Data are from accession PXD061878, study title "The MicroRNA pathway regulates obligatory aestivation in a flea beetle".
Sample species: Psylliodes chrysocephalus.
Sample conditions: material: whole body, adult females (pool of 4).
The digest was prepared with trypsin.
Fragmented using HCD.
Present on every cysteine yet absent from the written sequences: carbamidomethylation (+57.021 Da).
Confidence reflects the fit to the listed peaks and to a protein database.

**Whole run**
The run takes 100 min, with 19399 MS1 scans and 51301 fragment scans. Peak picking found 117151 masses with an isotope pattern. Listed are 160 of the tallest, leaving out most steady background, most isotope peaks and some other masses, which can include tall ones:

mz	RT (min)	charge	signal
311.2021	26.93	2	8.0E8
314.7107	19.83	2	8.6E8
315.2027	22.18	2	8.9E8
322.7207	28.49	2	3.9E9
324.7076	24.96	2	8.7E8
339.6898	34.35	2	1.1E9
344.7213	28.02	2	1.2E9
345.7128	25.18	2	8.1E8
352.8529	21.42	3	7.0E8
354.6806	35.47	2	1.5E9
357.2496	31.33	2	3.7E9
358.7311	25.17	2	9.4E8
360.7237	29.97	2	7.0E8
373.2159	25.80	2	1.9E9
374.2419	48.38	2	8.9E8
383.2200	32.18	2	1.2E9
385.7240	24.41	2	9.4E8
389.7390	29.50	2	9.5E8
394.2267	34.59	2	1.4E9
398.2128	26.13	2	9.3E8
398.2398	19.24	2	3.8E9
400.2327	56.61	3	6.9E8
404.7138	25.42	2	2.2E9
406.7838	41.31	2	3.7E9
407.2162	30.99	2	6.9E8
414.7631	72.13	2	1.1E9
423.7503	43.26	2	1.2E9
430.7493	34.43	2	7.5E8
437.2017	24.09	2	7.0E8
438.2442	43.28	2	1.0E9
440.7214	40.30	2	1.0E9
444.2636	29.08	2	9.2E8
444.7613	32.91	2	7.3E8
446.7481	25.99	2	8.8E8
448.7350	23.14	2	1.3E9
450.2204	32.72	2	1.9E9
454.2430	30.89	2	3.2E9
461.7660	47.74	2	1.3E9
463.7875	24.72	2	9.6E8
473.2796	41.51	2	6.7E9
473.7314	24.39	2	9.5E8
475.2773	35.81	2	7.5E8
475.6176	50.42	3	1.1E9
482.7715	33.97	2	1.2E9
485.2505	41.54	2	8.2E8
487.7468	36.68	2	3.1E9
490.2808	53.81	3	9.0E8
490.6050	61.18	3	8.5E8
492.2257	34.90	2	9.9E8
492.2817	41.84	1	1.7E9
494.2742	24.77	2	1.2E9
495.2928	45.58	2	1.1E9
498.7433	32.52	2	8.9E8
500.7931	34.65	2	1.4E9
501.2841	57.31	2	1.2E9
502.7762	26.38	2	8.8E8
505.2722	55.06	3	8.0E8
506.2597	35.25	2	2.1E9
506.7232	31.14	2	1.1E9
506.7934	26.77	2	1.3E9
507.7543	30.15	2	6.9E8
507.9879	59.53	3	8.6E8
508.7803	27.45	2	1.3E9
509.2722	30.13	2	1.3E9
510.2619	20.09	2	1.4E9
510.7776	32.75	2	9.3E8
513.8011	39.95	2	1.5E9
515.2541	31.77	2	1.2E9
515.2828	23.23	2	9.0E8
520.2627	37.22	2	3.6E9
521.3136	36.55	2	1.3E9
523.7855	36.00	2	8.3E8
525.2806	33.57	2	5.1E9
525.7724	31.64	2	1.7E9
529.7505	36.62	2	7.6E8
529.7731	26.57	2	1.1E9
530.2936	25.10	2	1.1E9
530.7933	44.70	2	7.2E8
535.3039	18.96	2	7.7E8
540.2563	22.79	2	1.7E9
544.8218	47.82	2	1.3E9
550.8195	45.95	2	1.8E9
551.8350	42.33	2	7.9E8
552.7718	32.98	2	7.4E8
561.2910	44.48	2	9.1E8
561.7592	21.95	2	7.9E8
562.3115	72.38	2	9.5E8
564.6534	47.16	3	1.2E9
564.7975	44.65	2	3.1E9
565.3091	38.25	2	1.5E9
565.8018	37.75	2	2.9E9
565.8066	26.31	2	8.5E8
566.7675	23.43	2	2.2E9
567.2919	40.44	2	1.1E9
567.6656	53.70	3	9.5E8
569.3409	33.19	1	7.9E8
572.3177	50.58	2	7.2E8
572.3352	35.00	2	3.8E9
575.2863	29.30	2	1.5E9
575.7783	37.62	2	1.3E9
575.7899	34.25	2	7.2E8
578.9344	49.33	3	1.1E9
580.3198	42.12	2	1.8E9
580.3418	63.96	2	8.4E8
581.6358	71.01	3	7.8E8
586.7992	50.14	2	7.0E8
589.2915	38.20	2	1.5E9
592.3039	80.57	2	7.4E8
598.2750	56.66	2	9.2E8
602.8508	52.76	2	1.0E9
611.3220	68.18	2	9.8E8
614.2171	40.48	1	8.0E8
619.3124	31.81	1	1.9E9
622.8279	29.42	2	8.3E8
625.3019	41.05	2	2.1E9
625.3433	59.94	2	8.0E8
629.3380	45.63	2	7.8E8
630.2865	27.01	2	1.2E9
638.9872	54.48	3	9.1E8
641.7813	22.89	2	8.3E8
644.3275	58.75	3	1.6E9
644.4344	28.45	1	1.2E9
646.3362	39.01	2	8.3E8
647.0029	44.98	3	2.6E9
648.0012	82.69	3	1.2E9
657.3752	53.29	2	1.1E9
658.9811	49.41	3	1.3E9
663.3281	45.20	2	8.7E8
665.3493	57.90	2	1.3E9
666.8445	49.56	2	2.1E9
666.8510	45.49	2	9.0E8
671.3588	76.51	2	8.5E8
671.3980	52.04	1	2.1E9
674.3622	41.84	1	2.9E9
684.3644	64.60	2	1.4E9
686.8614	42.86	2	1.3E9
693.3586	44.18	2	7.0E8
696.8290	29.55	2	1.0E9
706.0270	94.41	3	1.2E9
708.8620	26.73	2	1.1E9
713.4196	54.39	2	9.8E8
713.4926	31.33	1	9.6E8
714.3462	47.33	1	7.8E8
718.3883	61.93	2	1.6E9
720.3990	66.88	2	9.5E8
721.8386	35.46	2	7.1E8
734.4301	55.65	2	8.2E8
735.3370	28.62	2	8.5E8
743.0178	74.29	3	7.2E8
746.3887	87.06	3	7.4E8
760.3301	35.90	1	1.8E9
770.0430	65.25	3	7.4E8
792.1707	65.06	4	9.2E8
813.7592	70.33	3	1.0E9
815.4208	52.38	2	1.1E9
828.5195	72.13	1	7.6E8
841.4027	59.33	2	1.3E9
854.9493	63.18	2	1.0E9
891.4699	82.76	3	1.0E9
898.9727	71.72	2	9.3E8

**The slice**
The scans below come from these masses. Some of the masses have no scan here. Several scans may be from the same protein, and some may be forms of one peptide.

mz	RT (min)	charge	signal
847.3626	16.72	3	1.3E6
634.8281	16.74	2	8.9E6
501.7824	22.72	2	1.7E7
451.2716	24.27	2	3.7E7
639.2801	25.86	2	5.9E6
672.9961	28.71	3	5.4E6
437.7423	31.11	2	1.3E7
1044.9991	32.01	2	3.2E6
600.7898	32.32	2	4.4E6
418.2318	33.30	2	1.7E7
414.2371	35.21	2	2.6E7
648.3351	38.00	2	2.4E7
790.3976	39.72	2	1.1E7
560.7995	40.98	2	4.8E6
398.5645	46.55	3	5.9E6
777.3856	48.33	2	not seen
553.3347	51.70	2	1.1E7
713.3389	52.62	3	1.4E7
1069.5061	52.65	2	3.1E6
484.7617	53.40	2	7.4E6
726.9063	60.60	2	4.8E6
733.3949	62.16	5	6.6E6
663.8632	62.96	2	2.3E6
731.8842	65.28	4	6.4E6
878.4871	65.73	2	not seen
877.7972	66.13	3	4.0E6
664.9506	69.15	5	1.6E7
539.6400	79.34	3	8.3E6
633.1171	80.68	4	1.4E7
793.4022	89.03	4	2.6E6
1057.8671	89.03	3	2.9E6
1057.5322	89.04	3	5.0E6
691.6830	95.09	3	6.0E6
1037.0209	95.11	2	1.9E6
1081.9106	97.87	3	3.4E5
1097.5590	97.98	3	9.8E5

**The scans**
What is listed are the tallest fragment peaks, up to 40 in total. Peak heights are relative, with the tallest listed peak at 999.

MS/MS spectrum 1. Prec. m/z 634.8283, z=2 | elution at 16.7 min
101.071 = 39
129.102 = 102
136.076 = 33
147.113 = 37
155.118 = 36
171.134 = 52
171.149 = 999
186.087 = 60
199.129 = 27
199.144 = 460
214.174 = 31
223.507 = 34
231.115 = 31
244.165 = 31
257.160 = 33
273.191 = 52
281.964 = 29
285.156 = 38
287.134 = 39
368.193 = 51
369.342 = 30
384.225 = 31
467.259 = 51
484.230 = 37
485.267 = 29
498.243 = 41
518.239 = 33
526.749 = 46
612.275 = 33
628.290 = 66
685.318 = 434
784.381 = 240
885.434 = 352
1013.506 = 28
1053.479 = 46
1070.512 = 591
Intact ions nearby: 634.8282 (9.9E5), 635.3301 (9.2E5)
Peak annotations: 147.113 = y1 | 628.290 = y6 | 685.318 = y7 | 784.381 = y8 | 885.434 = y9 | 1070.512 = y11 | 199.144 = b2 | 384.225 = b4 | 485.267 = b5 | 129.102 = y1-H2O | 498.243 = y10-H2O++ | 1053.479 = y11-NH3 | 526.749 = y11-H2O++ | 467.259 = b5-H2O | 171.149 = a2 | 186.087 = GQ internal | 285.156 = VGQ internal | 287.134 = GQT internal | 101.071 = immonium Q | 136.076 = immonium Y
Sequence: VVGQTVGGSSSYK (very strong)
Source protein: Uncharacterized protein (PSYICH_LOCUS6127, A0A9P0CV51)

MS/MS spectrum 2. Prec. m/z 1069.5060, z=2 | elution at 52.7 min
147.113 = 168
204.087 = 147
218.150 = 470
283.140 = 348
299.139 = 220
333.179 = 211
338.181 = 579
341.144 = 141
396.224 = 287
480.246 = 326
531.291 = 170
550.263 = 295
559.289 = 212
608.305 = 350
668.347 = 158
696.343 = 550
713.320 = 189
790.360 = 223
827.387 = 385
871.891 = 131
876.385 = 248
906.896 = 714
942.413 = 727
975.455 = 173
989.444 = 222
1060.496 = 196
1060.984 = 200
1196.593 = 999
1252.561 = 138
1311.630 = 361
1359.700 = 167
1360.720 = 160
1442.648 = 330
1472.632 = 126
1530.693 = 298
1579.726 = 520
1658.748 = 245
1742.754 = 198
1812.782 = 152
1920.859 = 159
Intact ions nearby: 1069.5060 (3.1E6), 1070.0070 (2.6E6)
Peak annotations: 147.113 = y1 | 218.150 = y2 | 333.179 = y3 | 480.246 = y4 | 608.305 = y5 | 1196.593 = y11 | 1311.630 = y12 | 1442.648 = y13 | 1579.726 = y14 | 790.360 = y14++ | 871.891 = y15++ | 283.140 = b3 | 396.224 = b4 | 559.289 = b5 | 696.343 = b6 | 827.387 = b7 | 942.413 = b8 | 1530.693 = b14 | 1658.748 = b15 | 1920.859 = b17 | 713.320 = y13-NH3++ | 531.291 = a5 | 668.347 = a6 | 1060.496 = precursor-H2O++ | 1060.984 = precursor-NH3++
Sequence: GPQLYHMDPSGTFVQFDAK (very strong)
Source protein: Proteasome subunit alpha type (PSYICH_LOCUS7983, A0A9P0G9H0)

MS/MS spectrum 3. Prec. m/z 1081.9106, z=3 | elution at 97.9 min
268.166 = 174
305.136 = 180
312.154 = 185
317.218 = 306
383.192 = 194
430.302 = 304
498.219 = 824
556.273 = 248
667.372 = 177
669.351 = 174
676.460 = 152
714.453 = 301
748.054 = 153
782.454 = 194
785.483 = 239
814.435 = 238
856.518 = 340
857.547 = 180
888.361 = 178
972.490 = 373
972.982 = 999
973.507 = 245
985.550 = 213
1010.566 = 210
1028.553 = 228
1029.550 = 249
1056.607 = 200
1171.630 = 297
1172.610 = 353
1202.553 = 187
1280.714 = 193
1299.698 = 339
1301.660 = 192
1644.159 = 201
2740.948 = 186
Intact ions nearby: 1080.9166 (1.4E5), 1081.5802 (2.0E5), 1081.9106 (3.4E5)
Peak annotations: -
Sequence: no peptide assigned

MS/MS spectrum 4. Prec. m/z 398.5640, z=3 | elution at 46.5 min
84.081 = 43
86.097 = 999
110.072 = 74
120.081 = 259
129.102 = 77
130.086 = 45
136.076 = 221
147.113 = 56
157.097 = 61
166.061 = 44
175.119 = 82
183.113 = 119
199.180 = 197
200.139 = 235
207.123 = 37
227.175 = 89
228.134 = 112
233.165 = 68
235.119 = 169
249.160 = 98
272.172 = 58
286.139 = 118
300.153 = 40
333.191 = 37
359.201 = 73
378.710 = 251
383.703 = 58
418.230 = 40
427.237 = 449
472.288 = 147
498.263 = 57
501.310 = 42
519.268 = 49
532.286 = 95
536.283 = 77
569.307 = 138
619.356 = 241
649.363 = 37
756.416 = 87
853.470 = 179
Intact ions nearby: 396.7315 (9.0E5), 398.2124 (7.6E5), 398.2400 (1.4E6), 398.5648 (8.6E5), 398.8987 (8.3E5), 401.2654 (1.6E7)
Peak annotations: 175.119 = y1 | 272.172 = y2 | 472.288 = y4 | 619.356 = y5 | 756.416 = y6 | 378.710 = y6++ | 853.470 = y7 | 427.237 = y7++ | 228.134 = b2 | 418.230 = y7-H2O++ | 532.286 = y9-NH3++ | 200.139 = a2 | 207.123 = PH-CO internal | 235.119 = PH internal | 86.097 = immonium L/I | 110.072 = immonium H | 120.081 = immonium F
Sequence: INLPHFSLPR (very strong)
Source protein: Uncharacterized protein (PSYICH_LOCUS12206, A0A9P0D074)

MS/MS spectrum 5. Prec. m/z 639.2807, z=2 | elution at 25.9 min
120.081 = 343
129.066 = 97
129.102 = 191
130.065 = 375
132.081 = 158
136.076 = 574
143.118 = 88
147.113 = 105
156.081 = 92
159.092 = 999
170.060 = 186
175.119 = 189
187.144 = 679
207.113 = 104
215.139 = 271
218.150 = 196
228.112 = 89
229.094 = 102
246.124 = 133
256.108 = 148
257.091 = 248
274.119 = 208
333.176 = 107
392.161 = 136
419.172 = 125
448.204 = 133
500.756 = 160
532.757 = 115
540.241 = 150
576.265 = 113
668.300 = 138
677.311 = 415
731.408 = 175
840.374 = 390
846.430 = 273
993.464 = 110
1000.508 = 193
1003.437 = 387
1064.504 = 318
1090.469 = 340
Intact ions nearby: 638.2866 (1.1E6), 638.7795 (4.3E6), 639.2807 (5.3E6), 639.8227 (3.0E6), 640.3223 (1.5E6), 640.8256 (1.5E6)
Peak annotations: 147.113 = y1 | 218.150 = y2 | 333.176 = y3 | 448.204 = y4 | 576.265 = y5 | 677.311 = y6 | 840.374 = y7 | 1003.437 = y8 | 1090.469 = y9 | 274.119 = b2 | 129.102 = y1-H2O | 256.108 = b2-H2O | 419.172 = b3-H2O | 246.124 = a2 | 136.076 = immonium Y | 159.092 = immonium W
Sequence: WSYYTQDDAK isolated at M+1 (strong)

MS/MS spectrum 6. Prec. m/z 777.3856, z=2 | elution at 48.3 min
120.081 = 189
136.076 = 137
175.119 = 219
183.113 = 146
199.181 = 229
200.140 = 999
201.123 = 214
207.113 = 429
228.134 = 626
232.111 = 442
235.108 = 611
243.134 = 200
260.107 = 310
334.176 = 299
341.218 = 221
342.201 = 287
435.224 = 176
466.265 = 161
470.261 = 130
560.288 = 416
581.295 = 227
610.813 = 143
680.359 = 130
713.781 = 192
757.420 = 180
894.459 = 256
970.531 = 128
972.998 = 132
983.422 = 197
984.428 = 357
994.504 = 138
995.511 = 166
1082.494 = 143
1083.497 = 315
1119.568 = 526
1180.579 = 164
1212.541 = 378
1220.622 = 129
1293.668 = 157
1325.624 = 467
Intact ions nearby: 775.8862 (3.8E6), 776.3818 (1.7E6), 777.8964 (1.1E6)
Peak annotations: 175.119 = y1 | 983.422 = y7 | 1082.494 = y8 | 228.134 = b2 | 341.218 = b3 | 470.261 = b4 | 200.140 = a2 | 342.201 = LEV internal | 136.076 = immonium Y | 984.428 = y7 isotope | 1083.497 = y8 isotope
Sequence: NILEVCENYIER isolated at M+2 (moderate)
Source protein: Constitutive coactivator of PPAR-gamma-like protein 1 homolog (PSYICH_LOCUS257, A0A9P0G7I8), if the peptide is right

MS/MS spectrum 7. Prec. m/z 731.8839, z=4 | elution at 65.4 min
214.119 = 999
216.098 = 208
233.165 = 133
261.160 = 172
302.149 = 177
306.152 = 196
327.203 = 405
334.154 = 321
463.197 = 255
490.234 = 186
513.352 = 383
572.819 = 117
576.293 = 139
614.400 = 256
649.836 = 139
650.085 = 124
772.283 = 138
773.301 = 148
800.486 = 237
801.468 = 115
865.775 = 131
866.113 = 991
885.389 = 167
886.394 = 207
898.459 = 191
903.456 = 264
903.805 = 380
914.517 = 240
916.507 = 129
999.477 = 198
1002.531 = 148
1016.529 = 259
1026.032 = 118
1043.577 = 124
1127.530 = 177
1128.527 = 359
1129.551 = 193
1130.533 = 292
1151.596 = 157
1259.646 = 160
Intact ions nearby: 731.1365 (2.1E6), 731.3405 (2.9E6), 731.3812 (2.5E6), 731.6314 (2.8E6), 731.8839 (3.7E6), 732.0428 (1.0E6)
Peak annotations: 490.234 = y4 | 1002.531 = y9 | 903.456 = b7 | 1016.529 = b8
Sequence: MLREELMLLQEQGSYVGEVVKPMDK isolated at M+2 (weak)
Source protein: 26S proteasome regulatory subunit 8 (PSYICH_LOCUS6062, A0A9P0CSE3), if the peptide is right

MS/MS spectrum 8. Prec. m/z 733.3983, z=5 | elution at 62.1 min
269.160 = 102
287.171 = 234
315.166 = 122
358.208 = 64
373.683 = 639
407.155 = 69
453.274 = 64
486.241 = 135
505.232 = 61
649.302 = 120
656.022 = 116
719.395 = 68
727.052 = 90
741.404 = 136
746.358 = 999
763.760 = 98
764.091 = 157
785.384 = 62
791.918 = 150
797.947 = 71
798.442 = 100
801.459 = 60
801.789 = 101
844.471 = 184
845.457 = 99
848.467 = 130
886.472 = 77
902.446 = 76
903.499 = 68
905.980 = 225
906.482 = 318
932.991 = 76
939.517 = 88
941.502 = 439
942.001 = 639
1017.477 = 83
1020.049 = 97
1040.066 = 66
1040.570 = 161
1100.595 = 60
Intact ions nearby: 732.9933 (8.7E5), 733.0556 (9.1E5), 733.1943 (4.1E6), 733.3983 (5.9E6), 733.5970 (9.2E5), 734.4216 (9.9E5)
Peak annotations: 486.241 = y4 | 649.302 = y5 | 746.358 = y6 | 373.683 = y6++ | 902.446 = y8 | 1017.477 = y9 | 791.918 = y14++ | 848.467 = y15++ | 886.472 = b7 | 1100.595 = b9 | 656.022 = b17+++ | 1040.066 = b18++ | 763.760 = b20+++ | 801.459 = b21+++ | 844.471 = b22+++ | 939.517 = b25+++ | 905.980 = b16-H2O++ | 906.482 = b16-NH3++ | 453.274 = PILE internal | 764.091 = b20+++ isotope | 801.789 = b21+++ isotope | 1040.570 = b18++ isotope
Sequence: ITKEEWVTLKPTTPFGHLPILEIDGVPYSHSR isolated at M+2 (strong)
Source protein: glutathione transferase (PSYICH_LOCUS2825, A0A9P0CIJ5)

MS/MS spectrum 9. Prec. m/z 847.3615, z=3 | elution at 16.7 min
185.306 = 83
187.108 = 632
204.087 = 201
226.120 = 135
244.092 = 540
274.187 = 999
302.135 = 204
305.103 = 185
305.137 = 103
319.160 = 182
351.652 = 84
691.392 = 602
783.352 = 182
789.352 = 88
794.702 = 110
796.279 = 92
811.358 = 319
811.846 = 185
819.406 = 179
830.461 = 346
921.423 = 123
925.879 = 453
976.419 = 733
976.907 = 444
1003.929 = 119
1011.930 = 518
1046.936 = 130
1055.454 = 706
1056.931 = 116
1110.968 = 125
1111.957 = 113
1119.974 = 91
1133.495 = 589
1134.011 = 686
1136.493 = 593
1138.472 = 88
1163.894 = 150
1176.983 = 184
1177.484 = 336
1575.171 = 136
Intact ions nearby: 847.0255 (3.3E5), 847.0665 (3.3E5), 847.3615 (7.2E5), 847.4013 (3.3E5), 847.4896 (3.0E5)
Peak annotations: 1136.493 = y10 | 811.358 = y14++ | 925.879 = y16++ | 976.419 = y17++ | 1011.930 = y18++ | 1055.454 = y19++ | 1176.983 = y21++ | 187.108 = b2 | 302.135 = b3 | 1046.936 = y19-NH3++ | 1110.968 = y20-NH3++ | 1177.484 = y21++ isotope
Sequence: SVDQSATNDGQYHPDNSGNYNQK isolated at M+1 (strong)
Source protein: Uncharacterized protein (PSYICH_LOCUS6127, A0A9P0CV51)

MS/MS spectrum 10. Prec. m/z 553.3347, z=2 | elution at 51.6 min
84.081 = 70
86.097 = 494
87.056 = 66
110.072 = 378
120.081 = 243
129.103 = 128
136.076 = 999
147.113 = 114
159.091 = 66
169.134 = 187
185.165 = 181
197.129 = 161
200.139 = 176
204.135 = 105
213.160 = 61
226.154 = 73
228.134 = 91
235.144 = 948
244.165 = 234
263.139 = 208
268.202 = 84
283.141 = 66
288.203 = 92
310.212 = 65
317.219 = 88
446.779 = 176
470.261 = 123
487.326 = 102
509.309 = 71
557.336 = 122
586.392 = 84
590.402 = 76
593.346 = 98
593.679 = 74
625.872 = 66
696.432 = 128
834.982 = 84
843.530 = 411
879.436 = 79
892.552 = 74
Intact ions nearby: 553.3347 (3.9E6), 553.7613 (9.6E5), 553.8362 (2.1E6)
Peak annotations: 147.113 = y1 | 204.135 = y2 | 317.219 = y3 | 487.326 = y5 | 244.165 = y5++ | 586.392 = y6 | 843.530 = y9 | 263.139 = b2 | 129.103 = y1-H2O | 235.144 = a2 | 185.165 = IV-CO internal | 213.160 = IV internal | 84.081 = immonium K-NH3 | 86.097 = immonium L/I | 136.076 = immonium Y
Sequence: YVGSIVGLIGK (very strong)
Source protein: glutathione transferase (PSYICH_LOCUS2825, A0A9P0CIJ5)

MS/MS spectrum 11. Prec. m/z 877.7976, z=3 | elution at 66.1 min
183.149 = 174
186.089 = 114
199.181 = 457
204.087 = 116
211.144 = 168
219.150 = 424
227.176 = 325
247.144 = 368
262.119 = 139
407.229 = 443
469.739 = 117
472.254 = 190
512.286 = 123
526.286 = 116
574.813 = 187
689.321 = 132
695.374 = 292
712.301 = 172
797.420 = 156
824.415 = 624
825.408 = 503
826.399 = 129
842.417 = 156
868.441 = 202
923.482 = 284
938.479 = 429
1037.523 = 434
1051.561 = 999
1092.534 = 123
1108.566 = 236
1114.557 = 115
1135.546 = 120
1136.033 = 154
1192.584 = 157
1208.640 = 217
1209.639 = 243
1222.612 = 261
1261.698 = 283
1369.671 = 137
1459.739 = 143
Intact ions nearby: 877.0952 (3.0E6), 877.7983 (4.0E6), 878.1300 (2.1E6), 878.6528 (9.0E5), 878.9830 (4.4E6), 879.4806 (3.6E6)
Peak annotations: 695.374 = y6 | 824.415 = y7 | 923.482 = y8 | 1037.523 = y9 | 1108.566 = y10 | 1222.612 = y11 | 1369.671 = y12 | 227.176 = b2 | 938.479 = b8 | 469.739 = b8++ | 1051.561 = b9 | 526.286 = b9++ | 574.813 = b10++ | 1261.698 = b11 | 797.420 = b14++ | 199.181 = a2 | 183.149 = LP-CO internal | 186.089 = NA internal | 211.144 = LP internal | 219.150 = FV-CO internal | 247.144 = FV internal | 262.119 = FN internal | 472.254 = PLFN internal
Sequence: IILCTEHALPLFNANVESTNFVK isolated at M+1 (very strong)
Source protein: Apoptosis inhibitor 5 (PSYICH_LOCUS1230, A0A9P0CBN5)

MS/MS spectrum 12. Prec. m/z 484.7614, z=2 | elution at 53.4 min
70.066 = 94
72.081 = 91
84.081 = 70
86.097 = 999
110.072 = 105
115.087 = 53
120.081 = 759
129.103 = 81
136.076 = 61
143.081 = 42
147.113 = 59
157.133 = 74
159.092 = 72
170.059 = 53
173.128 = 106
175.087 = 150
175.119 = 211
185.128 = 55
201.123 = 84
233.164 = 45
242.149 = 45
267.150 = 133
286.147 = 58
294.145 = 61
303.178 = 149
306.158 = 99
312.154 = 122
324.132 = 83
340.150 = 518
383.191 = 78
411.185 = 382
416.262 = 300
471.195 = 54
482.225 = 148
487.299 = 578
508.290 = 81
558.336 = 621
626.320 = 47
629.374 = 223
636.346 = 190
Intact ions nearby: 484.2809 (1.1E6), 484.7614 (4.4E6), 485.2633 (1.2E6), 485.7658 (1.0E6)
Peak annotations: 175.119 = y1 | 303.178 = y2 | 416.262 = y3 | 487.299 = y4 | 558.336 = y5 | 629.374 = y6 | 340.150 = b3 | 411.185 = b4 | 482.225 = b5 | 286.147 = y2-NH3 | 312.154 = a3 | 383.191 = a4 | 115.087 = AA-CO internal | 143.081 = AA internal | 157.133 = LA-CO internal | 185.128 = LA internal | 242.149 = LQ internal | 86.097 = immonium L/I
Sequence: (pyro)-QDLAAALQR (very strong)
Source protein: F-actin-capping protein subunit beta (PSYICH_LOCUS14415, A0A9P0GHR2)

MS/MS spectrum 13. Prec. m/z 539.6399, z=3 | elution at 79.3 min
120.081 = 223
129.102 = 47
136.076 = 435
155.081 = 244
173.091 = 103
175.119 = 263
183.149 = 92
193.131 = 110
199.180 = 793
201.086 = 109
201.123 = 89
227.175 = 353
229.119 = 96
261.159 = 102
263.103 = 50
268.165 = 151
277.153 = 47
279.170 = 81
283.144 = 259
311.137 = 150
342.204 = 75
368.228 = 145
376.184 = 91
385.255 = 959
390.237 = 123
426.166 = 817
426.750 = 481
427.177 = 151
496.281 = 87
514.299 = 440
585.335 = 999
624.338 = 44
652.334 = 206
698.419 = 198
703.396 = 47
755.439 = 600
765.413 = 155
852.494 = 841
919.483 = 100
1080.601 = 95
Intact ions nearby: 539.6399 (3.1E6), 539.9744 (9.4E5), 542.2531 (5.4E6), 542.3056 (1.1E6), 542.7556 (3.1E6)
Peak annotations: 175.119 = y1 | 385.255 = y3 | 193.131 = y3++ | 514.299 = y4 | 585.335 = y5 | 698.419 = y6 | 755.439 = y7 | 852.494 = y8 | 426.750 = y8++ | 1080.601 = y10 | 227.175 = b2 | 390.237 = b3 | 652.334 = b5 | 765.413 = b6 | 368.228 = y3-NH3 | 199.180 = a2 | 624.338 = a5 | 155.081 = PG internal | 173.091 = AE-CO internal | 201.086 = AE internal | 201.123 = DL-CO internal | 229.119 = DL internal | 263.103 = FD internal | 268.165 = LPG internal | 277.153 = IY internal | 283.144 = YF-CO internal | 311.137 = YF internal | 376.184 = FDL internal | 426.166 = YFD internal | 120.081 = immonium F | 136.076 = immonium Y
Sequence: LIYFDLPGLAEPIR (very strong)
Source protein: glutathione transferase (PSYICH_LOCUS2825, A0A9P0CIJ5)

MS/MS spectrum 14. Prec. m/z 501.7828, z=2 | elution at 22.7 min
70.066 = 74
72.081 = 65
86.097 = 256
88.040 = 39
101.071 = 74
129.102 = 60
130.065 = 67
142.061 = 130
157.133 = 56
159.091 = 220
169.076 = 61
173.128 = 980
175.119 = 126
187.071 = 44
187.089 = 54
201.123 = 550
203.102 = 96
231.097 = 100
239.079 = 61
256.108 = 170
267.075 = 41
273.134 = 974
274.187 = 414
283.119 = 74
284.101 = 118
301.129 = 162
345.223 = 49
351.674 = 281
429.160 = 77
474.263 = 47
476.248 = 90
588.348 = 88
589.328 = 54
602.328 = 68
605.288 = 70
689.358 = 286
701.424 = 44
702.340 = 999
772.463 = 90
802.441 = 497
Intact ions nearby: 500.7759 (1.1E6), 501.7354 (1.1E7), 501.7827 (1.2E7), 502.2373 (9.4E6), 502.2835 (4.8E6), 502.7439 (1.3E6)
Peak annotations: 175.119 = y1 | 345.223 = y3 | 474.263 = y4 | 602.328 = y5 | 689.358 = y6 | 802.441 = y7 | 201.123 = b2 | 173.128 = a2 | 72.081 = immonium V | 86.097 = immonium L/I | 101.071 = immonium Q
Sequence: TVLSQEGIR (very strong)
Source protein: glutathione transferase (PSYICH_LOCUS2825, A0A9P0CIJ5)

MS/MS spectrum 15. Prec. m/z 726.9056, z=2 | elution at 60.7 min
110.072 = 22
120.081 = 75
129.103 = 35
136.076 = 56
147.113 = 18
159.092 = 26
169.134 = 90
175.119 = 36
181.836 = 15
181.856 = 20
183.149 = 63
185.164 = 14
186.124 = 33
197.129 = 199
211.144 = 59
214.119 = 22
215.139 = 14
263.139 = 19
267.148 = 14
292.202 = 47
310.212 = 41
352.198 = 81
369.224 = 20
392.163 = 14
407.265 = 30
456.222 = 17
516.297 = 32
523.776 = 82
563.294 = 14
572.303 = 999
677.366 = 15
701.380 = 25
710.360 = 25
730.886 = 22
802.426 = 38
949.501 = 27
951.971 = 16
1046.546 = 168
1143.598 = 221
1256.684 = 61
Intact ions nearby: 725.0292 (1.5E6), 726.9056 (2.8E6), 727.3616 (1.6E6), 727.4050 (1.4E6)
Peak annotations: 175.119 = y1 | 516.297 = y4 | 701.380 = y6 | 802.426 = y7 | 949.501 = y8 | 1046.546 = y9 | 523.776 = y9++ | 1143.598 = y10 | 572.303 = y10++ | 1256.684 = y11 | 677.366 = y12++ | 197.129 = b2 | 310.212 = b3 | 407.265 = b4 | 563.294 = y10-H2O++ | 292.202 = b3-H2O | 169.134 = a2 | 183.149 = PL-CO internal | 211.144 = PL internal | 120.081 = immonium F
Sequence: VPLPPFTGQPMLR (very strong)
Source protein: Constitutive coactivator of PPAR-gamma-like protein 1 homolog (PSYICH_LOCUS257, A0A9P0G7I8)

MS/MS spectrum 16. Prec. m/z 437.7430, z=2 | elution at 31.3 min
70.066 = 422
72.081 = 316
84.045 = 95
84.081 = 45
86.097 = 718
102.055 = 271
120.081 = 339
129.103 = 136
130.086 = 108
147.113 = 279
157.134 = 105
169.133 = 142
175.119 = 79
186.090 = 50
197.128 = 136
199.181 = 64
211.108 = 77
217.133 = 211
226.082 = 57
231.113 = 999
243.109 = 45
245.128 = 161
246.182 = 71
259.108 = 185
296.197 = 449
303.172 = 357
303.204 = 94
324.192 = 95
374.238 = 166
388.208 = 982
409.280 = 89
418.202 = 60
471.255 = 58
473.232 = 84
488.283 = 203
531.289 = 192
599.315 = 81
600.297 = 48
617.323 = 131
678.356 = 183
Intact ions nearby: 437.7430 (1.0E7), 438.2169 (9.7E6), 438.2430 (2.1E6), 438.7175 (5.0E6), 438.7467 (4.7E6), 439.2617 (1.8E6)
Peak annotations: 175.119 = y1 | 418.202 = y3 | 531.289 = y4 | 678.356 = y5 | 388.208 = y6++ | 197.128 = b2 | 169.133 = a2 | 217.133 = PF-CO internal | 245.128 = PF internal | 70.066 = immonium P | 72.081 = immonium V | 84.045 = immonium Q-NH3 | 86.097 = immonium L/I | 120.081 = immonium F
Sequence: VPFIDQR (very strong)
Source protein: glutathione transferase (PSYICH_LOCUS2825, A0A9P0CIJ5)

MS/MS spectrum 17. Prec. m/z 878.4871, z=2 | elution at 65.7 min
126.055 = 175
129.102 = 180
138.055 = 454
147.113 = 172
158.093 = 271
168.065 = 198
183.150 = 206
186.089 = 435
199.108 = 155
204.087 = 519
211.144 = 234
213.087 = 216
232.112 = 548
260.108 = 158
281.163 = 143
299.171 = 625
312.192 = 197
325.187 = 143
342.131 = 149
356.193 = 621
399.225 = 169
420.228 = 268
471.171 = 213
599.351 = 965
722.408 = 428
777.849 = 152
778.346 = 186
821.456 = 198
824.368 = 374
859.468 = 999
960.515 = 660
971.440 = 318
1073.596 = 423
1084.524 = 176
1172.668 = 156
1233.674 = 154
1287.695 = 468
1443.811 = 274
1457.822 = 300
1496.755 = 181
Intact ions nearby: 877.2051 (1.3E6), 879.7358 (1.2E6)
Peak annotations: 147.113 = y1 | 599.351 = y5 | 859.468 = y7 | 960.515 = y8 | 1073.596 = y9 | 1172.668 = y10 | 1287.695 = y11 | 821.456 = y15++ | 186.089 = b2 | 299.171 = b3 | 356.193 = b4 | 129.102 = y1-H2O | 281.163 = b3-H2O | 158.093 = a2 | 199.108 = TP internal | 312.192 = LTP internal | 325.187 = PNL internal | 399.225 = LGID internal
Sequence: NALGIDVLTPYPNLQK (very strong)
Source protein: glutathione transferase (PSYICH_LOCUS2825, A0A9P0CIJ5)

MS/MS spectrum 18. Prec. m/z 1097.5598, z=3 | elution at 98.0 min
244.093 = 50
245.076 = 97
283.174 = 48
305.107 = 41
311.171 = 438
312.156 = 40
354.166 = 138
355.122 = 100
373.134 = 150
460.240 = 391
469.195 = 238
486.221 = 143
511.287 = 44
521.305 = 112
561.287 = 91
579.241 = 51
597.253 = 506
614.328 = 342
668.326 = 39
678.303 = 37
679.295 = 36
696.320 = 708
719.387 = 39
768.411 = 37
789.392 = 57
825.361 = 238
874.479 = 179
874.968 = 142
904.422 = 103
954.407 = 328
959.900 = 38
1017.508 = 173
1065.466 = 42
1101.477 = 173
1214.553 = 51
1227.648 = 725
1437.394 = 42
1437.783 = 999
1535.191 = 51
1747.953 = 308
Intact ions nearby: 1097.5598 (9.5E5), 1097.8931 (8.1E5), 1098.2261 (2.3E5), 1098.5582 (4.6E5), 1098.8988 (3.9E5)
Peak annotations: 460.240 = y4 | 561.287 = y5 | 789.392 = y7 | 904.422 = y8 | 1017.508 = y9 | 1227.648 = y11 | 614.328 = y11++ | 1437.783 = y13 | 1747.953 = y16 | 874.479 = y16++ | 354.166 = b3 | 469.195 = b4 | 597.253 = b5 | 696.320 = b6 | 825.361 = b7 | 954.407 = b8 | 1101.477 = b9 | 1214.553 = b10 | 579.241 = b5-H2O | 678.303 = b6-H2O | 679.295 = b6-NH3 | 668.326 = a6 | 244.093 = DQ internal | 245.076 = ED internal | 311.171 = PNV internal | 355.122 = EDQ-H2O internal | 373.134 = EDQ internal | 486.221 = IEDQ internal | 521.305 = PNVPI internal
Sequence: (pyro)-QIEDQVEEFLESLPNVPIPILDDLTPSEK (very strong)
Source protein: Uncharacterized protein (PSYICH_LOCUS12173, A0A9P0GI75)

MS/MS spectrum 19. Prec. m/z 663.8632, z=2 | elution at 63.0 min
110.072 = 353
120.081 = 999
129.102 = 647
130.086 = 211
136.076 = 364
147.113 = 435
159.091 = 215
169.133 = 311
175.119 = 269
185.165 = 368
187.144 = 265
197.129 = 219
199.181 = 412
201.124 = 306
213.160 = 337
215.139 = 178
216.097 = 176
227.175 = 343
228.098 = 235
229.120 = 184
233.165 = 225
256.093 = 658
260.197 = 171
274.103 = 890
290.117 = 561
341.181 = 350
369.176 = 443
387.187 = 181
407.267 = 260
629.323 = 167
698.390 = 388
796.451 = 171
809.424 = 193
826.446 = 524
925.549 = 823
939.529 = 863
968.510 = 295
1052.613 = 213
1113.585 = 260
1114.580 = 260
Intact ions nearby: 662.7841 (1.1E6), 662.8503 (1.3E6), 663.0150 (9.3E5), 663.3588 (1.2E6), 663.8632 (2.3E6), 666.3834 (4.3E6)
Peak annotations: 147.113 = y1 | 260.197 = y2 | 407.267 = y3 | 698.390 = y5 | 826.446 = y6 | 939.529 = y7 | 1052.613 = y8 | 274.103 = b3 | 387.187 = b4 | 129.102 = y1-H2O | 130.086 = y1-NH3 | 341.181 = y5-NH3++ | 809.424 = y6-NH3 | 256.093 = b3-H2O | 369.176 = b4-H2O | 187.144 = TI-CO internal | 197.129 = TI-H2O internal | 199.181 = IL-CO internal | 215.139 = TI internal | 227.175 = IL internal | 120.081 = immonium F | 136.076 = immonium Y
Sequence: DGTILQYQFLK isolated at M+1 (very strong)
Source protein: Apoptosis inhibitor 5 (PSYICH_LOCUS1230, A0A9P0CBN5)

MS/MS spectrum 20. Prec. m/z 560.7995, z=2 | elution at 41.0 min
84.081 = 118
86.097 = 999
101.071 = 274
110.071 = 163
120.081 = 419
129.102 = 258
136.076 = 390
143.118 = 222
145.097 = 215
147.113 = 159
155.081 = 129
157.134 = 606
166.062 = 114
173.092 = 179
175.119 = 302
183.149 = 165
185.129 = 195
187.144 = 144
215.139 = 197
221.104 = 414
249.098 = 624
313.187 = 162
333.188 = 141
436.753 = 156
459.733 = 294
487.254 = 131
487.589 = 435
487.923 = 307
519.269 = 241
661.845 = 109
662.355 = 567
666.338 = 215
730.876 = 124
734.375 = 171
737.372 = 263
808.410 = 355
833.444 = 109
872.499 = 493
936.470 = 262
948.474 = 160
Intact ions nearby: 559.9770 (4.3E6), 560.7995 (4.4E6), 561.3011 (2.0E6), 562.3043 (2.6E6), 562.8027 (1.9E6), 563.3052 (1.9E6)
Peak annotations: 175.119 = y1 | 333.188 = y3 | 519.269 = y4 | 666.338 = y5 | 737.372 = y6 | 808.410 = y7 | 936.470 = y8 | 185.129 = b2 | 313.187 = b3 | 459.733 = y8-H2O++ | 157.134 = a2 | 86.097 = immonium L/I | 101.071 = immonium Q | 120.081 = immonium F
Sequence: AIQAAFWASR (very strong)
Source protein: Glycoside hydrolase family protein 48 (PSYICH_LOCUS10794, A0A9P0GJB0)

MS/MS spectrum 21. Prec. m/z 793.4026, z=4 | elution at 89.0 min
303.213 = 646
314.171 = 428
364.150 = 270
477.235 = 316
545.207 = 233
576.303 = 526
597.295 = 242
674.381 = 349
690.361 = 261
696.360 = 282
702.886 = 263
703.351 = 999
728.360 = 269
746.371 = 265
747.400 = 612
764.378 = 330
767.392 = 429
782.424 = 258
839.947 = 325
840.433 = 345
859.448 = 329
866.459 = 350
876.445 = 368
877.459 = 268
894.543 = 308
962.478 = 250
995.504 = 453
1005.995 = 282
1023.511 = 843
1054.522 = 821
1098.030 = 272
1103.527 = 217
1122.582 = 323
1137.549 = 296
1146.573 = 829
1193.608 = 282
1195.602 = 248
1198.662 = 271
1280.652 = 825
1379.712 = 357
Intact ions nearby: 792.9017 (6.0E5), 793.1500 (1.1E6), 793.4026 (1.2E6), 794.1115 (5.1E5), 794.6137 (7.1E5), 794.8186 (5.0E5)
Peak annotations: 303.213 = y2 | 747.400 = y6 | 876.445 = y7 | 1023.511 = y8 | 1122.582 = y9 | 1193.608 = y10 | 1280.652 = y11 | 1379.712 = y12 | 690.361 = y12++ | 782.424 = y14++ | 839.947 = y15++ | 962.478 = y17++ | 1005.995 = y18++ | 1054.522 = y19++ | 703.351 = y19+++ | 1098.030 = y20++ | 1146.573 = y21++ | 995.504 = y27+++ | 314.171 = b3 | 477.235 = b4 | 576.303 = b5 | 764.378 = b7 | 877.459 = b8 | 1137.549 = y21-H2O++ | 746.371 = b7-H2O | 859.448 = b8-H2O | 364.150 = AEY internal | 545.207 = PSNMD internal
Sequence: LAEYVSTLPSPSNMDALVSAVFESLEDKR isolated at M+2 (very strong)
Source protein: Constitutive coactivator of PPAR-gamma-like protein 1 homolog (PSYICH_LOCUS257, A0A9P0G7I8)

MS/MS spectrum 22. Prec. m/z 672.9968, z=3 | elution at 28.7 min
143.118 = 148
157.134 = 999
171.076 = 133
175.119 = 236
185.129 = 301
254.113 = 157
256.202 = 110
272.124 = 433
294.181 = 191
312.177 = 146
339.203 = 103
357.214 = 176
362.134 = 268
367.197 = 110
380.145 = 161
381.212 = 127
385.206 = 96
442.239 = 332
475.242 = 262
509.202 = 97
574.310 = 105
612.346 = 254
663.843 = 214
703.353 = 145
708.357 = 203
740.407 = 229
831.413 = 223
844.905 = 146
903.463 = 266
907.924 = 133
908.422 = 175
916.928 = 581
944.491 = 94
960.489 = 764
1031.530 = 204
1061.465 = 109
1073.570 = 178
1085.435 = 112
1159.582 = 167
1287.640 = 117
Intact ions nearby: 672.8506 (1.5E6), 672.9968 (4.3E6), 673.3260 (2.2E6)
Peak annotations: 175.119 = y1 | 312.177 = y2 | 475.242 = y3 | 574.310 = y4 | 703.353 = y5 | 831.413 = y6 | 944.491 = y7 | 1031.530 = y8 | 1159.582 = y9 | 1287.640 = y10 | 708.357 = y12++ | 844.905 = y15++ | 916.928 = y17++ | 185.129 = b2 | 907.924 = y17-H2O++ | 908.422 = y17-NH3++ | 157.134 = a2
Sequence: AIGSGSEGAQQSLQEVYHR (very strong)
Source protein: Proteasome subunit alpha type (PSYICH_LOCUS7983, A0A9P0G9H0)

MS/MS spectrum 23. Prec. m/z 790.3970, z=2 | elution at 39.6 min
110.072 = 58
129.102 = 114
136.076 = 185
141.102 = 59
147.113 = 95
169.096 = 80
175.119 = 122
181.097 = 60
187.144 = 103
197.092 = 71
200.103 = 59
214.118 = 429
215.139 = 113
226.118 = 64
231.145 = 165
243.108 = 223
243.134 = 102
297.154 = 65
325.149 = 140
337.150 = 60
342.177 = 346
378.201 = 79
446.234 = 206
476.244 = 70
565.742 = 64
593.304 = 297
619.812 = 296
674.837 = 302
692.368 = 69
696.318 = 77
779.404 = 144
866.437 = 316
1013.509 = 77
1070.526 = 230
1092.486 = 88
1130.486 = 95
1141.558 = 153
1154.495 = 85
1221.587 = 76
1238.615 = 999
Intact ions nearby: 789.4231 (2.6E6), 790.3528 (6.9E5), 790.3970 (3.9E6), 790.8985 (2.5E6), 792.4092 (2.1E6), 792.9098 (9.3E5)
Peak annotations: 147.113 = y1 | 446.234 = y4 | 593.304 = y5 | 692.368 = y6 | 779.404 = y7 | 866.437 = y8 | 1013.509 = y9 | 1070.526 = y10 | 1141.558 = y11 | 1238.615 = y12 | 619.812 = y12++ | 214.118 = b2 | 342.177 = b3 | 129.102 = y1-H2O | 1221.587 = y12-NH3 | 674.837 = y13-H2O++ | 197.092 = b2-NH3 | 325.149 = b3-NH3 | 141.102 = PA-CO internal | 169.096 = PA internal | 226.118 = QP internal | 243.108 = NQ internal | 297.154 = QPA internal
Sequence: VNQPAGFSSVFGNQK (very strong)
Source protein: Uncharacterized protein (PSYICH_LOCUS6127, A0A9P0CV51)

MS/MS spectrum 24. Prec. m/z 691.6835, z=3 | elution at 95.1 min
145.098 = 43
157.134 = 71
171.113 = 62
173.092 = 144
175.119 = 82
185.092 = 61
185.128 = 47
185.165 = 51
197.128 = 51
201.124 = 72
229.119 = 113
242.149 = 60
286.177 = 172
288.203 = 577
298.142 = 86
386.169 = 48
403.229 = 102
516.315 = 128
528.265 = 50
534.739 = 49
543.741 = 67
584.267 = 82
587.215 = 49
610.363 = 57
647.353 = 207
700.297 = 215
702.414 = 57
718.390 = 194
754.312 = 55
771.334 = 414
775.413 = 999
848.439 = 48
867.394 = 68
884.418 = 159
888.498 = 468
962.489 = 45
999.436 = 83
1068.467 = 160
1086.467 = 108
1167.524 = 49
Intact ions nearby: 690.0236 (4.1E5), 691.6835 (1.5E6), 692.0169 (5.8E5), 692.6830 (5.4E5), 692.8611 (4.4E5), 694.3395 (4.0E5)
Peak annotations: 175.119 = y1 | 288.203 = y2 | 403.229 = y3 | 516.315 = y4 | 647.353 = y5 | 718.390 = y6 | 775.413 = y7 | 888.498 = y8 | 587.215 = b5 | 700.297 = b6 | 771.334 = b7 | 884.418 = b8 | 999.436 = b9 | 1086.467 = b10 | 754.312 = b7-NH3 | 867.394 = b8-NH3 | 1068.467 = b10-H2O | 185.092 = a2 | 157.134 = LA-CO internal | 171.113 = LG internal | 185.128 = LA internal | 201.124 = ID-CO internal | 229.119 = ID internal | 242.149 = LGA internal
Sequence: DPMENLAIDSVLGAMLDIR (very strong)
Source protein: glutathione transferase (PSYICH_LOCUS2825, A0A9P0CIJ5)

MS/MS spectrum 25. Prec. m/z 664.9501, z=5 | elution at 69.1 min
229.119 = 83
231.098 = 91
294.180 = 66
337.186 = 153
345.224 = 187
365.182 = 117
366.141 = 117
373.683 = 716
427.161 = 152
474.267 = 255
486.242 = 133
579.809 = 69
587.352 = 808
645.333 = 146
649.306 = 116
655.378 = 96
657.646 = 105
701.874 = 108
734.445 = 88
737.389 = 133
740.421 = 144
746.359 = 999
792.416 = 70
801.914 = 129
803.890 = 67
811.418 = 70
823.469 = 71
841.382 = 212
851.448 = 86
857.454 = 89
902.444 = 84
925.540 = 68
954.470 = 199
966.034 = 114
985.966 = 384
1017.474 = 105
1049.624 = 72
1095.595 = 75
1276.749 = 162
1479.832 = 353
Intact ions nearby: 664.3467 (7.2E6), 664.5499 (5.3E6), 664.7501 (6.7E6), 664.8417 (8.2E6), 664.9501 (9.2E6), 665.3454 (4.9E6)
Peak annotations: 486.242 = y4 | 649.306 = y5 | 746.359 = y6 | 373.683 = y6++ | 902.444 = y8 | 1017.474 = y9 | 427.161 = b3-H2O | 231.098 = a2
Sequence: EEWVTLKPTTPFGHLPILEIDGVPYSHSR isolated at M+2 (weak)
Source protein: glutathione transferase (PSYICH_LOCUS2825, A0A9P0CIJ5), if the peptide is right

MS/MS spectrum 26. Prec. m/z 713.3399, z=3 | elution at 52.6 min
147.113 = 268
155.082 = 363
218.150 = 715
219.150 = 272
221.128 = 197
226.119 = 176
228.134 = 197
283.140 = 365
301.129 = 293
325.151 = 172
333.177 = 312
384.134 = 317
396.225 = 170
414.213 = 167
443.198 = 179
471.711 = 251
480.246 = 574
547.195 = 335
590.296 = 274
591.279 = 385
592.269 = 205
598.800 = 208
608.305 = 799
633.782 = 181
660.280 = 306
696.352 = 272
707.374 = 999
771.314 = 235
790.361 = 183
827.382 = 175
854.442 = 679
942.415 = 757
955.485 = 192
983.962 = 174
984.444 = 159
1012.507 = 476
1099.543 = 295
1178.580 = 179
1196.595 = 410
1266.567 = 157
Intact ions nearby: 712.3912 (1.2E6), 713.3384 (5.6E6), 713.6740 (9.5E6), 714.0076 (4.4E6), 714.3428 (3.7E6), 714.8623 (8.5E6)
Same neutral mass as scan 2, in a different charge state and at about the same time. Shared peaks include that scan's b8, y1, y2, y3, y4, y5, y11 and y14++.
Peak annotations: 147.113 = y1 | 218.150 = y2 | 333.177 = y3 | 480.246 = y4 | 608.305 = y5 | 707.374 = y6 | 854.442 = y7 | 955.485 = y8 | 1012.507 = y9 | 1099.543 = y10 | 1196.595 = y11 | 598.800 = y11++ | 790.361 = y14++ | 155.082 = b2 | 283.140 = b3 | 396.225 = b4 | 696.352 = b6 | 827.382 = b7 | 942.415 = b8 | 471.711 = b8++ | 592.269 = b11++ | 590.296 = y5-H2O | 591.279 = y5-NH3 | 1178.580 = y11-H2O | 983.962 = y17-NH3++ | 1266.567 = b12-H2O | 633.782 = b12-H2O++ | 226.119 = PQ internal | 228.134 = VQ internal | 301.129 = YH internal | 384.134 = HMD internal | 414.213 = LYH internal | 547.195 = YHMD internal
Sequence: GPQLYHMDPSGTFVQFDAK (very strong)
Source protein: Proteasome subunit alpha type (PSYICH_LOCUS7983, A0A9P0G9H0)

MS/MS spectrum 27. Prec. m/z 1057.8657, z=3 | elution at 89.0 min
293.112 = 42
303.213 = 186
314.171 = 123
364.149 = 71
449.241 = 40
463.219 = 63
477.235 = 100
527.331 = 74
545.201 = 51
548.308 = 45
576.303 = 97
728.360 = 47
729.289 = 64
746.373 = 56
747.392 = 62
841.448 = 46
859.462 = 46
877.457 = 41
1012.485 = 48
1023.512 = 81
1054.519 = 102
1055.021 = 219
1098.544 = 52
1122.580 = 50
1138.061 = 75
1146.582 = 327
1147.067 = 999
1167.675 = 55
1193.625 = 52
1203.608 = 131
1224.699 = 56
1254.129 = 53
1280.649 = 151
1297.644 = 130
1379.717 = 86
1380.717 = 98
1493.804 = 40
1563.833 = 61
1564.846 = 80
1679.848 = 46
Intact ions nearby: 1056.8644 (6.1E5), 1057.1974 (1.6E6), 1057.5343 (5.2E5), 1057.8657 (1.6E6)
Peak annotations: 303.213 = y2 | 747.392 = y6 | 1023.512 = y8 | 1122.580 = y9 | 1193.625 = y10 | 1280.649 = y11 | 1379.717 = y12 | 1563.833 = y14 | 1055.021 = y19++ | 1098.544 = y20++ | 1147.067 = y21++ | 1203.608 = y22++ | 1254.129 = y23++ | 1297.644 = y24++ | 314.171 = b3 | 477.235 = b4 | 576.303 = b5 | 877.457 = b8 | 1138.061 = y21-H2O++ | 746.373 = b7-H2O | 859.462 = b8-H2O | 449.241 = a4 | 548.308 = a5 | 293.112 = EY internal | 364.149 = AEY internal | 463.219 = AEYV internal | 1380.717 = y12 isotope | 1564.846 = y14 isotope
Sequence: LAEYVSTLPSPSN(deam)MDALVSAVFESLEDKR isolated at M+2 (strong)
Source protein: Constitutive coactivator of PPAR-gamma-like protein 1 homolog (PSYICH_LOCUS257, A0A9P0G7I8)

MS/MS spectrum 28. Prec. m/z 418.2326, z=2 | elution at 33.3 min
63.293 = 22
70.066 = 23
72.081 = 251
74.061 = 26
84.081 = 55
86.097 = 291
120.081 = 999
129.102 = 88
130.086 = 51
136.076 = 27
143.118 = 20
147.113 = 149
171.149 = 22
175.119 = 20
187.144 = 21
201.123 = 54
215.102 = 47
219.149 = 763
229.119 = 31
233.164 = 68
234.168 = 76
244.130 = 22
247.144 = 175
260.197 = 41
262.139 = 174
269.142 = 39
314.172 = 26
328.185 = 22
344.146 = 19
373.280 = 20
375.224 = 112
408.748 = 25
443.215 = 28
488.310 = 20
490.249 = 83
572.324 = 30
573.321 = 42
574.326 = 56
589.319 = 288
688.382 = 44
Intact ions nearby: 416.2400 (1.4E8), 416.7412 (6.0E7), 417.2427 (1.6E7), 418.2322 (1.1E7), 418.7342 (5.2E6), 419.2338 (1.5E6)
Peak annotations: 147.113 = y1 | 262.139 = y2 | 375.224 = y3 | 490.249 = y4 | 589.319 = y5 | 688.382 = y6 | 247.144 = b2 | 574.326 = b5 | 129.102 = y1-H2O | 130.086 = y1-NH3 | 244.130 = y2-H2O | 219.149 = a2 | 201.123 = DI-CO internal | 215.102 = VD internal | 229.119 = DI internal | 314.172 = VVD internal | 328.185 = VDI internal | 344.146 = DID internal | 443.215 = VDID internal | 72.081 = immonium V | 84.081 = immonium K-NH3 | 86.097 = immonium L/I | 120.081 = immonium F
Sequence: FVVDIDK (very strong)
Source protein: 26S proteasome regulatory subunit 8 (PSYICH_LOCUS6062, A0A9P0CSE3)

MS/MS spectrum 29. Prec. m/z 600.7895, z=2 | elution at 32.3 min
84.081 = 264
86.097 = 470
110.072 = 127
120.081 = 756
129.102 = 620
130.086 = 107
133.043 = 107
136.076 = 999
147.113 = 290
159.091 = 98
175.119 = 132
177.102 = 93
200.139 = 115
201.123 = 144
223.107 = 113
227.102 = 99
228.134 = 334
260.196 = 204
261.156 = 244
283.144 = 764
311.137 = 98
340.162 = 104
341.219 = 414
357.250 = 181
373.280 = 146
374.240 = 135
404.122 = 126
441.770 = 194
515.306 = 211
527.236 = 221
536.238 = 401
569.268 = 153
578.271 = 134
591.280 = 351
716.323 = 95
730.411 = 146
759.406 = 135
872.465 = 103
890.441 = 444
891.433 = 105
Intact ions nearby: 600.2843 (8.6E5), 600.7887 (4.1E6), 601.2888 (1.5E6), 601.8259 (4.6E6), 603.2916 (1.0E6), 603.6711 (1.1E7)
Peak annotations: 147.113 = y1 | 261.156 = y2 | 374.240 = y3 | 730.411 = y6 | 890.441 = y7 | 311.137 = b2 | 129.102 = y1-H2O | 130.086 = y1-NH3 | 283.144 = a2 | 200.139 = LN-CO internal | 228.134 = LN internal | 341.219 = ILN internal | 404.122 = CDQ internal | 84.081 = immonium K-NH3 | 86.097 = immonium L/I | 120.081 = immonium F | 133.043 = immonium C(cam) | 136.076 = immonium Y
Sequence: FYCDQILNK (very strong)
Source protein: Apoptosis inhibitor 5 (PSYICH_LOCUS1230, A0A9P0CBN5)

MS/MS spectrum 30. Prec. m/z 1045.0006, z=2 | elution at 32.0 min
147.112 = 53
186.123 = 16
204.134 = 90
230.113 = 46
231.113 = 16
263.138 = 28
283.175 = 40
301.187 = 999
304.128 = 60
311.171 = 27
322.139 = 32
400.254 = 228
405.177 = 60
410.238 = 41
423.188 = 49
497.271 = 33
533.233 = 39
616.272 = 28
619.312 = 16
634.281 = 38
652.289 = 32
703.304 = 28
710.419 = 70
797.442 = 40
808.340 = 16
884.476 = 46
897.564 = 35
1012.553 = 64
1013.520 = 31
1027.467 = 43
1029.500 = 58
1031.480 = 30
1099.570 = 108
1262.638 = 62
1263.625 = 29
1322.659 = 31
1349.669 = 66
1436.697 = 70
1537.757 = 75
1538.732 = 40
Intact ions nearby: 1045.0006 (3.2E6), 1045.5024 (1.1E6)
Peak annotations: 147.112 = y1 | 204.134 = y2 | 301.187 = y3 | 400.254 = y4 | 710.419 = y7 | 797.442 = y8 | 884.476 = y9 | 1099.570 = y12 | 1262.638 = y13 | 1349.669 = y14 | 1436.697 = y15 | 1537.757 = y16 | 322.139 = b3 | 423.188 = b4 | 652.289 = b6 | 186.123 = y2-H2O | 283.175 = y3-H2O | 304.128 = b3-H2O | 405.177 = b4-H2O | 533.233 = b5-H2O | 634.281 = b6-H2O | 808.340 = b8-H2O | 230.113 = TQ internal | 311.171 = PNV internal | 410.238 = PNVV internal
Sequence: SSFTQTSSYSGASSPNVVPGK isolated at M+1 (very strong)
Source protein: Uncharacterized protein (PSYICH_LOCUS6127, A0A9P0CV51)

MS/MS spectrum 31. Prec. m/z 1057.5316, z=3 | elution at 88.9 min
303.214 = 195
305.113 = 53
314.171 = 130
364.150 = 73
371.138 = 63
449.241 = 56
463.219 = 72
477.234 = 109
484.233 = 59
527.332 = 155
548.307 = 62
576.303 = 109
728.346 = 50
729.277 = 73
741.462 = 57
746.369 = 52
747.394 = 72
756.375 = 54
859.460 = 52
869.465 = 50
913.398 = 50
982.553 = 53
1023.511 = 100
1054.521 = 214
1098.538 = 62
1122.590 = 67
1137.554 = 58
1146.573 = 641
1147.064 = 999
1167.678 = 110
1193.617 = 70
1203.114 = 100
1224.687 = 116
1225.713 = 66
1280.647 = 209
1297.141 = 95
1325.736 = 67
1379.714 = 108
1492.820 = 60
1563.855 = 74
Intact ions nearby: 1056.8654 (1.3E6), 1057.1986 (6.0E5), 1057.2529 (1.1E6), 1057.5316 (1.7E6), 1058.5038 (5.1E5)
Peak annotations: 303.214 = y2 | 747.394 = y6 | 1023.511 = y8 | 1122.590 = y9 | 1193.617 = y10 | 1280.647 = y11 | 1379.714 = y12 | 1492.820 = y13 | 1563.855 = y14 | 1054.521 = y19++ | 1146.573 = y21++ | 1203.114 = y22++ | 1297.141 = y24++ | 314.171 = b3 | 477.234 = b4 | 576.303 = b5 | 1137.554 = y21-H2O++ | 746.369 = b7-H2O | 859.460 = b8-H2O | 449.241 = a4 | 548.307 = a5 | 364.150 = AEY internal | 463.219 = AEYV internal
Sequence: LAEYVSTLPSPSNMDALVSAVFESLEDKR isolated at M+2 (very strong)
Source protein: Constitutive coactivator of PPAR-gamma-like protein 1 homolog (PSYICH_LOCUS257, A0A9P0G7I8)

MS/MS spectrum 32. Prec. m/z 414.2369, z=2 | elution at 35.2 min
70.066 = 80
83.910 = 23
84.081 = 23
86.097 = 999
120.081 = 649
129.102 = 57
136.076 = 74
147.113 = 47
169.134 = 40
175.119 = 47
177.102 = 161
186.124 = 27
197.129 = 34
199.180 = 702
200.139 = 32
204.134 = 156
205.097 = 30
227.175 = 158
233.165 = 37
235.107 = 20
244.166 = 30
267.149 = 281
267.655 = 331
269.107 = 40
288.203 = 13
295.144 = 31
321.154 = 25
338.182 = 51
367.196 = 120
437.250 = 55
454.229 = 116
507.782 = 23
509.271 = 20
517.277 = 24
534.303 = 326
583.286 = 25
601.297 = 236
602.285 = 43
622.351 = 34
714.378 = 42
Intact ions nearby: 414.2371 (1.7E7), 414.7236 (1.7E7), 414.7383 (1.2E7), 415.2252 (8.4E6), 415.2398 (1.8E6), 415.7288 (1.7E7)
Peak annotations: 147.113 = y1 | 204.134 = y2 | 367.196 = y3 | 454.229 = y4 | 601.297 = y5 | 714.378 = y6 | 227.175 = b2 | 129.102 = y1-H2O | 186.124 = y2-H2O | 583.286 = y5-H2O | 199.180 = a2 | 235.107 = FS internal | 84.081 = immonium K-NH3 | 86.097 = immonium L/I | 120.081 = immonium F | 136.076 = immonium Y
Sequence: LLFSYGK (very strong)
Source protein: glutathione transferase (PSYICH_LOCUS2825, A0A9P0CIJ5)

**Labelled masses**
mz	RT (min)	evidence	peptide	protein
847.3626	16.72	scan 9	SVDQSATNDGQYHPDNSGNYNQK isolated at M+1	Uncharacterized protein (A0A9P0CV51)
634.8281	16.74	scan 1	VVGQTVGGSSSYK	Uncharacterized protein (A0A9P0CV51)
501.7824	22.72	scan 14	TVLSQEGIR	glutathione transferase (A0A9P0CIJ5)
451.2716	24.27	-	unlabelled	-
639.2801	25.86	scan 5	WSYYTQDDAK isolated at M+1	-
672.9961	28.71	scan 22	AIGSGSEGAQQSLQEVYHR	Proteasome subunit alpha type (A0A9P0G9H0)
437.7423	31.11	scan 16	VPFIDQR	glutathione transferase (A0A9P0CIJ5)
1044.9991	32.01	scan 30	SSFTQTSSYSGASSPNVVPGK isolated at M+1	Uncharacterized protein (A0A9P0CV51)
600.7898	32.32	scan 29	FYCDQILNK	Apoptosis inhibitor 5 (A0A9P0CBN5)
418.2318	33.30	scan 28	FVVDIDK	26S proteasome regulatory subunit 8 (A0A9P0CSE3)
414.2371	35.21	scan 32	LLFSYGK	glutathione transferase (A0A9P0CIJ5)
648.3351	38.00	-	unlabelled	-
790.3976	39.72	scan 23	VNQPAGFSSVFGNQK	Uncharacterized protein (A0A9P0CV51)
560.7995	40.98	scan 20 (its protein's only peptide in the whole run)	AIQAAFWASR	Glycoside hydrolase family protein 48 (A0A9P0GJB0) (rests on one peptide)
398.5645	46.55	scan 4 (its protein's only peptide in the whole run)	INLPHFSLPR	Uncharacterized protein (A0A9P0D074) (rests on one peptide)
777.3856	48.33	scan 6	NILEVCENYIER isolated at M+2 (uncertain)	Constitutive coactivator of PPAR-gamma-like protein 1 homolog (A0A9P0G7I8), if the peptide is right
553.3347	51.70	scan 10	YVGSIVGLIGK	glutathione transferase (A0A9P0CIJ5)
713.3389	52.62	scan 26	GPQLYHMDPSGTFVQFDAK	Proteasome subunit alpha type (A0A9P0G9H0)
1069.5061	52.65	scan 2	GPQLYHMDPSGTFVQFDAK	Proteasome subunit alpha type (A0A9P0G9H0)
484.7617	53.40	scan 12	(pyro)-QDLAAALQR	F-actin-capping protein subunit beta (A0A9P0GHR2)
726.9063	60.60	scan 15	VPLPPFTGQPMLR	Constitutive coactivator of PPAR-gamma-like protein 1 homolog (A0A9P0G7I8)
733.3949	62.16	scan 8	ITKEEWVTLKPTTPFGHLPILEIDGVPYSHSR isolated at M+2	glutathione transferase (A0A9P0CIJ5)
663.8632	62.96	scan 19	DGTILQYQFLK isolated at M+1	Apoptosis inhibitor 5 (A0A9P0CBN5)
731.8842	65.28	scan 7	MLREELMLLQEQGSYVGEVVKPMDK isolated at M+2 (uncertain)	26S proteasome regulatory subunit 8 (A0A9P0CSE3), if the peptide is right
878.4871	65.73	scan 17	NALGIDVLTPYPNLQK	glutathione transferase (A0A9P0CIJ5)
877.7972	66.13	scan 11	IILCTEHALPLFNANVESTNFVK isolated at M+1	Apoptosis inhibitor 5 (A0A9P0CBN5)
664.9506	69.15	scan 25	EEWVTLKPTTPFGHLPILEIDGVPYSHSR isolated at M+2 (uncertain)	glutathione transferase (A0A9P0CIJ5), if the peptide is right
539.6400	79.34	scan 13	LIYFDLPGLAEPIR	glutathione transferase (A0A9P0CIJ5)
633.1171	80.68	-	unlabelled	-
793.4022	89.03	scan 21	LAEYVSTLPSPSNMDALVSAVFESLEDKR isolated at M+2	Constitutive coactivator of PPAR-gamma-like protein 1 homolog (A0A9P0G7I8)
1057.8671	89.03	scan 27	LAEYVSTLPSPSN(deam)MDALVSAVFESLEDKR isolated at M+2	Constitutive coactivator of PPAR-gamma-like protein 1 homolog (A0A9P0G7I8)
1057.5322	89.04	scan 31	LAEYVSTLPSPSNMDALVSAVFESLEDKR isolated at M+2	Constitutive coactivator of PPAR-gamma-like protein 1 homolog (A0A9P0G7I8)
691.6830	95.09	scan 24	DPMENLAIDSVLGAMLDIR	glutathione transferase (A0A9P0CIJ5)
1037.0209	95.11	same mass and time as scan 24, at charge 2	DPMENLAIDSVLGAMLDIR	glutathione transferase (A0A9P0CIJ5)
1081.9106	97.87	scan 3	unlabelled	-
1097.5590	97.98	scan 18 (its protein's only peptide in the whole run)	(pyro)-QIEDQVEEFLESLPNVPIPILDDLTPSEK	Uncharacterized protein (A0A9P0GI75) (rests on one peptide)

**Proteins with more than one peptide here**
- Scans 1, 9, 23 and 30: 4 peptides of Uncharacterized protein (PSYICH_LOCUS6127, A0A9P0CV51). These scans cover residues 540-562, 836-848 and 894-929 of its 1744 residues.
- Scans 2, 22 and 26: 2 peptides of Proteasome subunit alpha type (PSYICH_LOCUS7983, A0A9P0G9H0). These scans cover residues 150-187 of its 264 residues.
- Scans 8, 10, 13, 14, 16, 17, 24 and 32: 8 peptides of glutathione transferase (PSYICH_LOCUS2825, A0A9P0CIJ5). These scans cover residues 6-65, 70-99, 164-179 and 183-191 of its 212 residues. Scan 25 may belong here too.
- Scans 11, 19 and 29: 3 peptides of Apoptosis inhibitor 5 (PSYICH_LOCUS1230, A0A9P0CBN5). These scans cover residues 245-276 and 285-295 of its 524 residues.
- Scans 15, 21, 27 and 31: 2 peptides of Constitutive coactivator of PPAR-gamma-like protein 1 homolog (PSYICH_LOCUS257, A0A9P0G7I8). These scans cover residues 283-311 and 788-800 of its 1003 residues. Scan 6 may belong here too.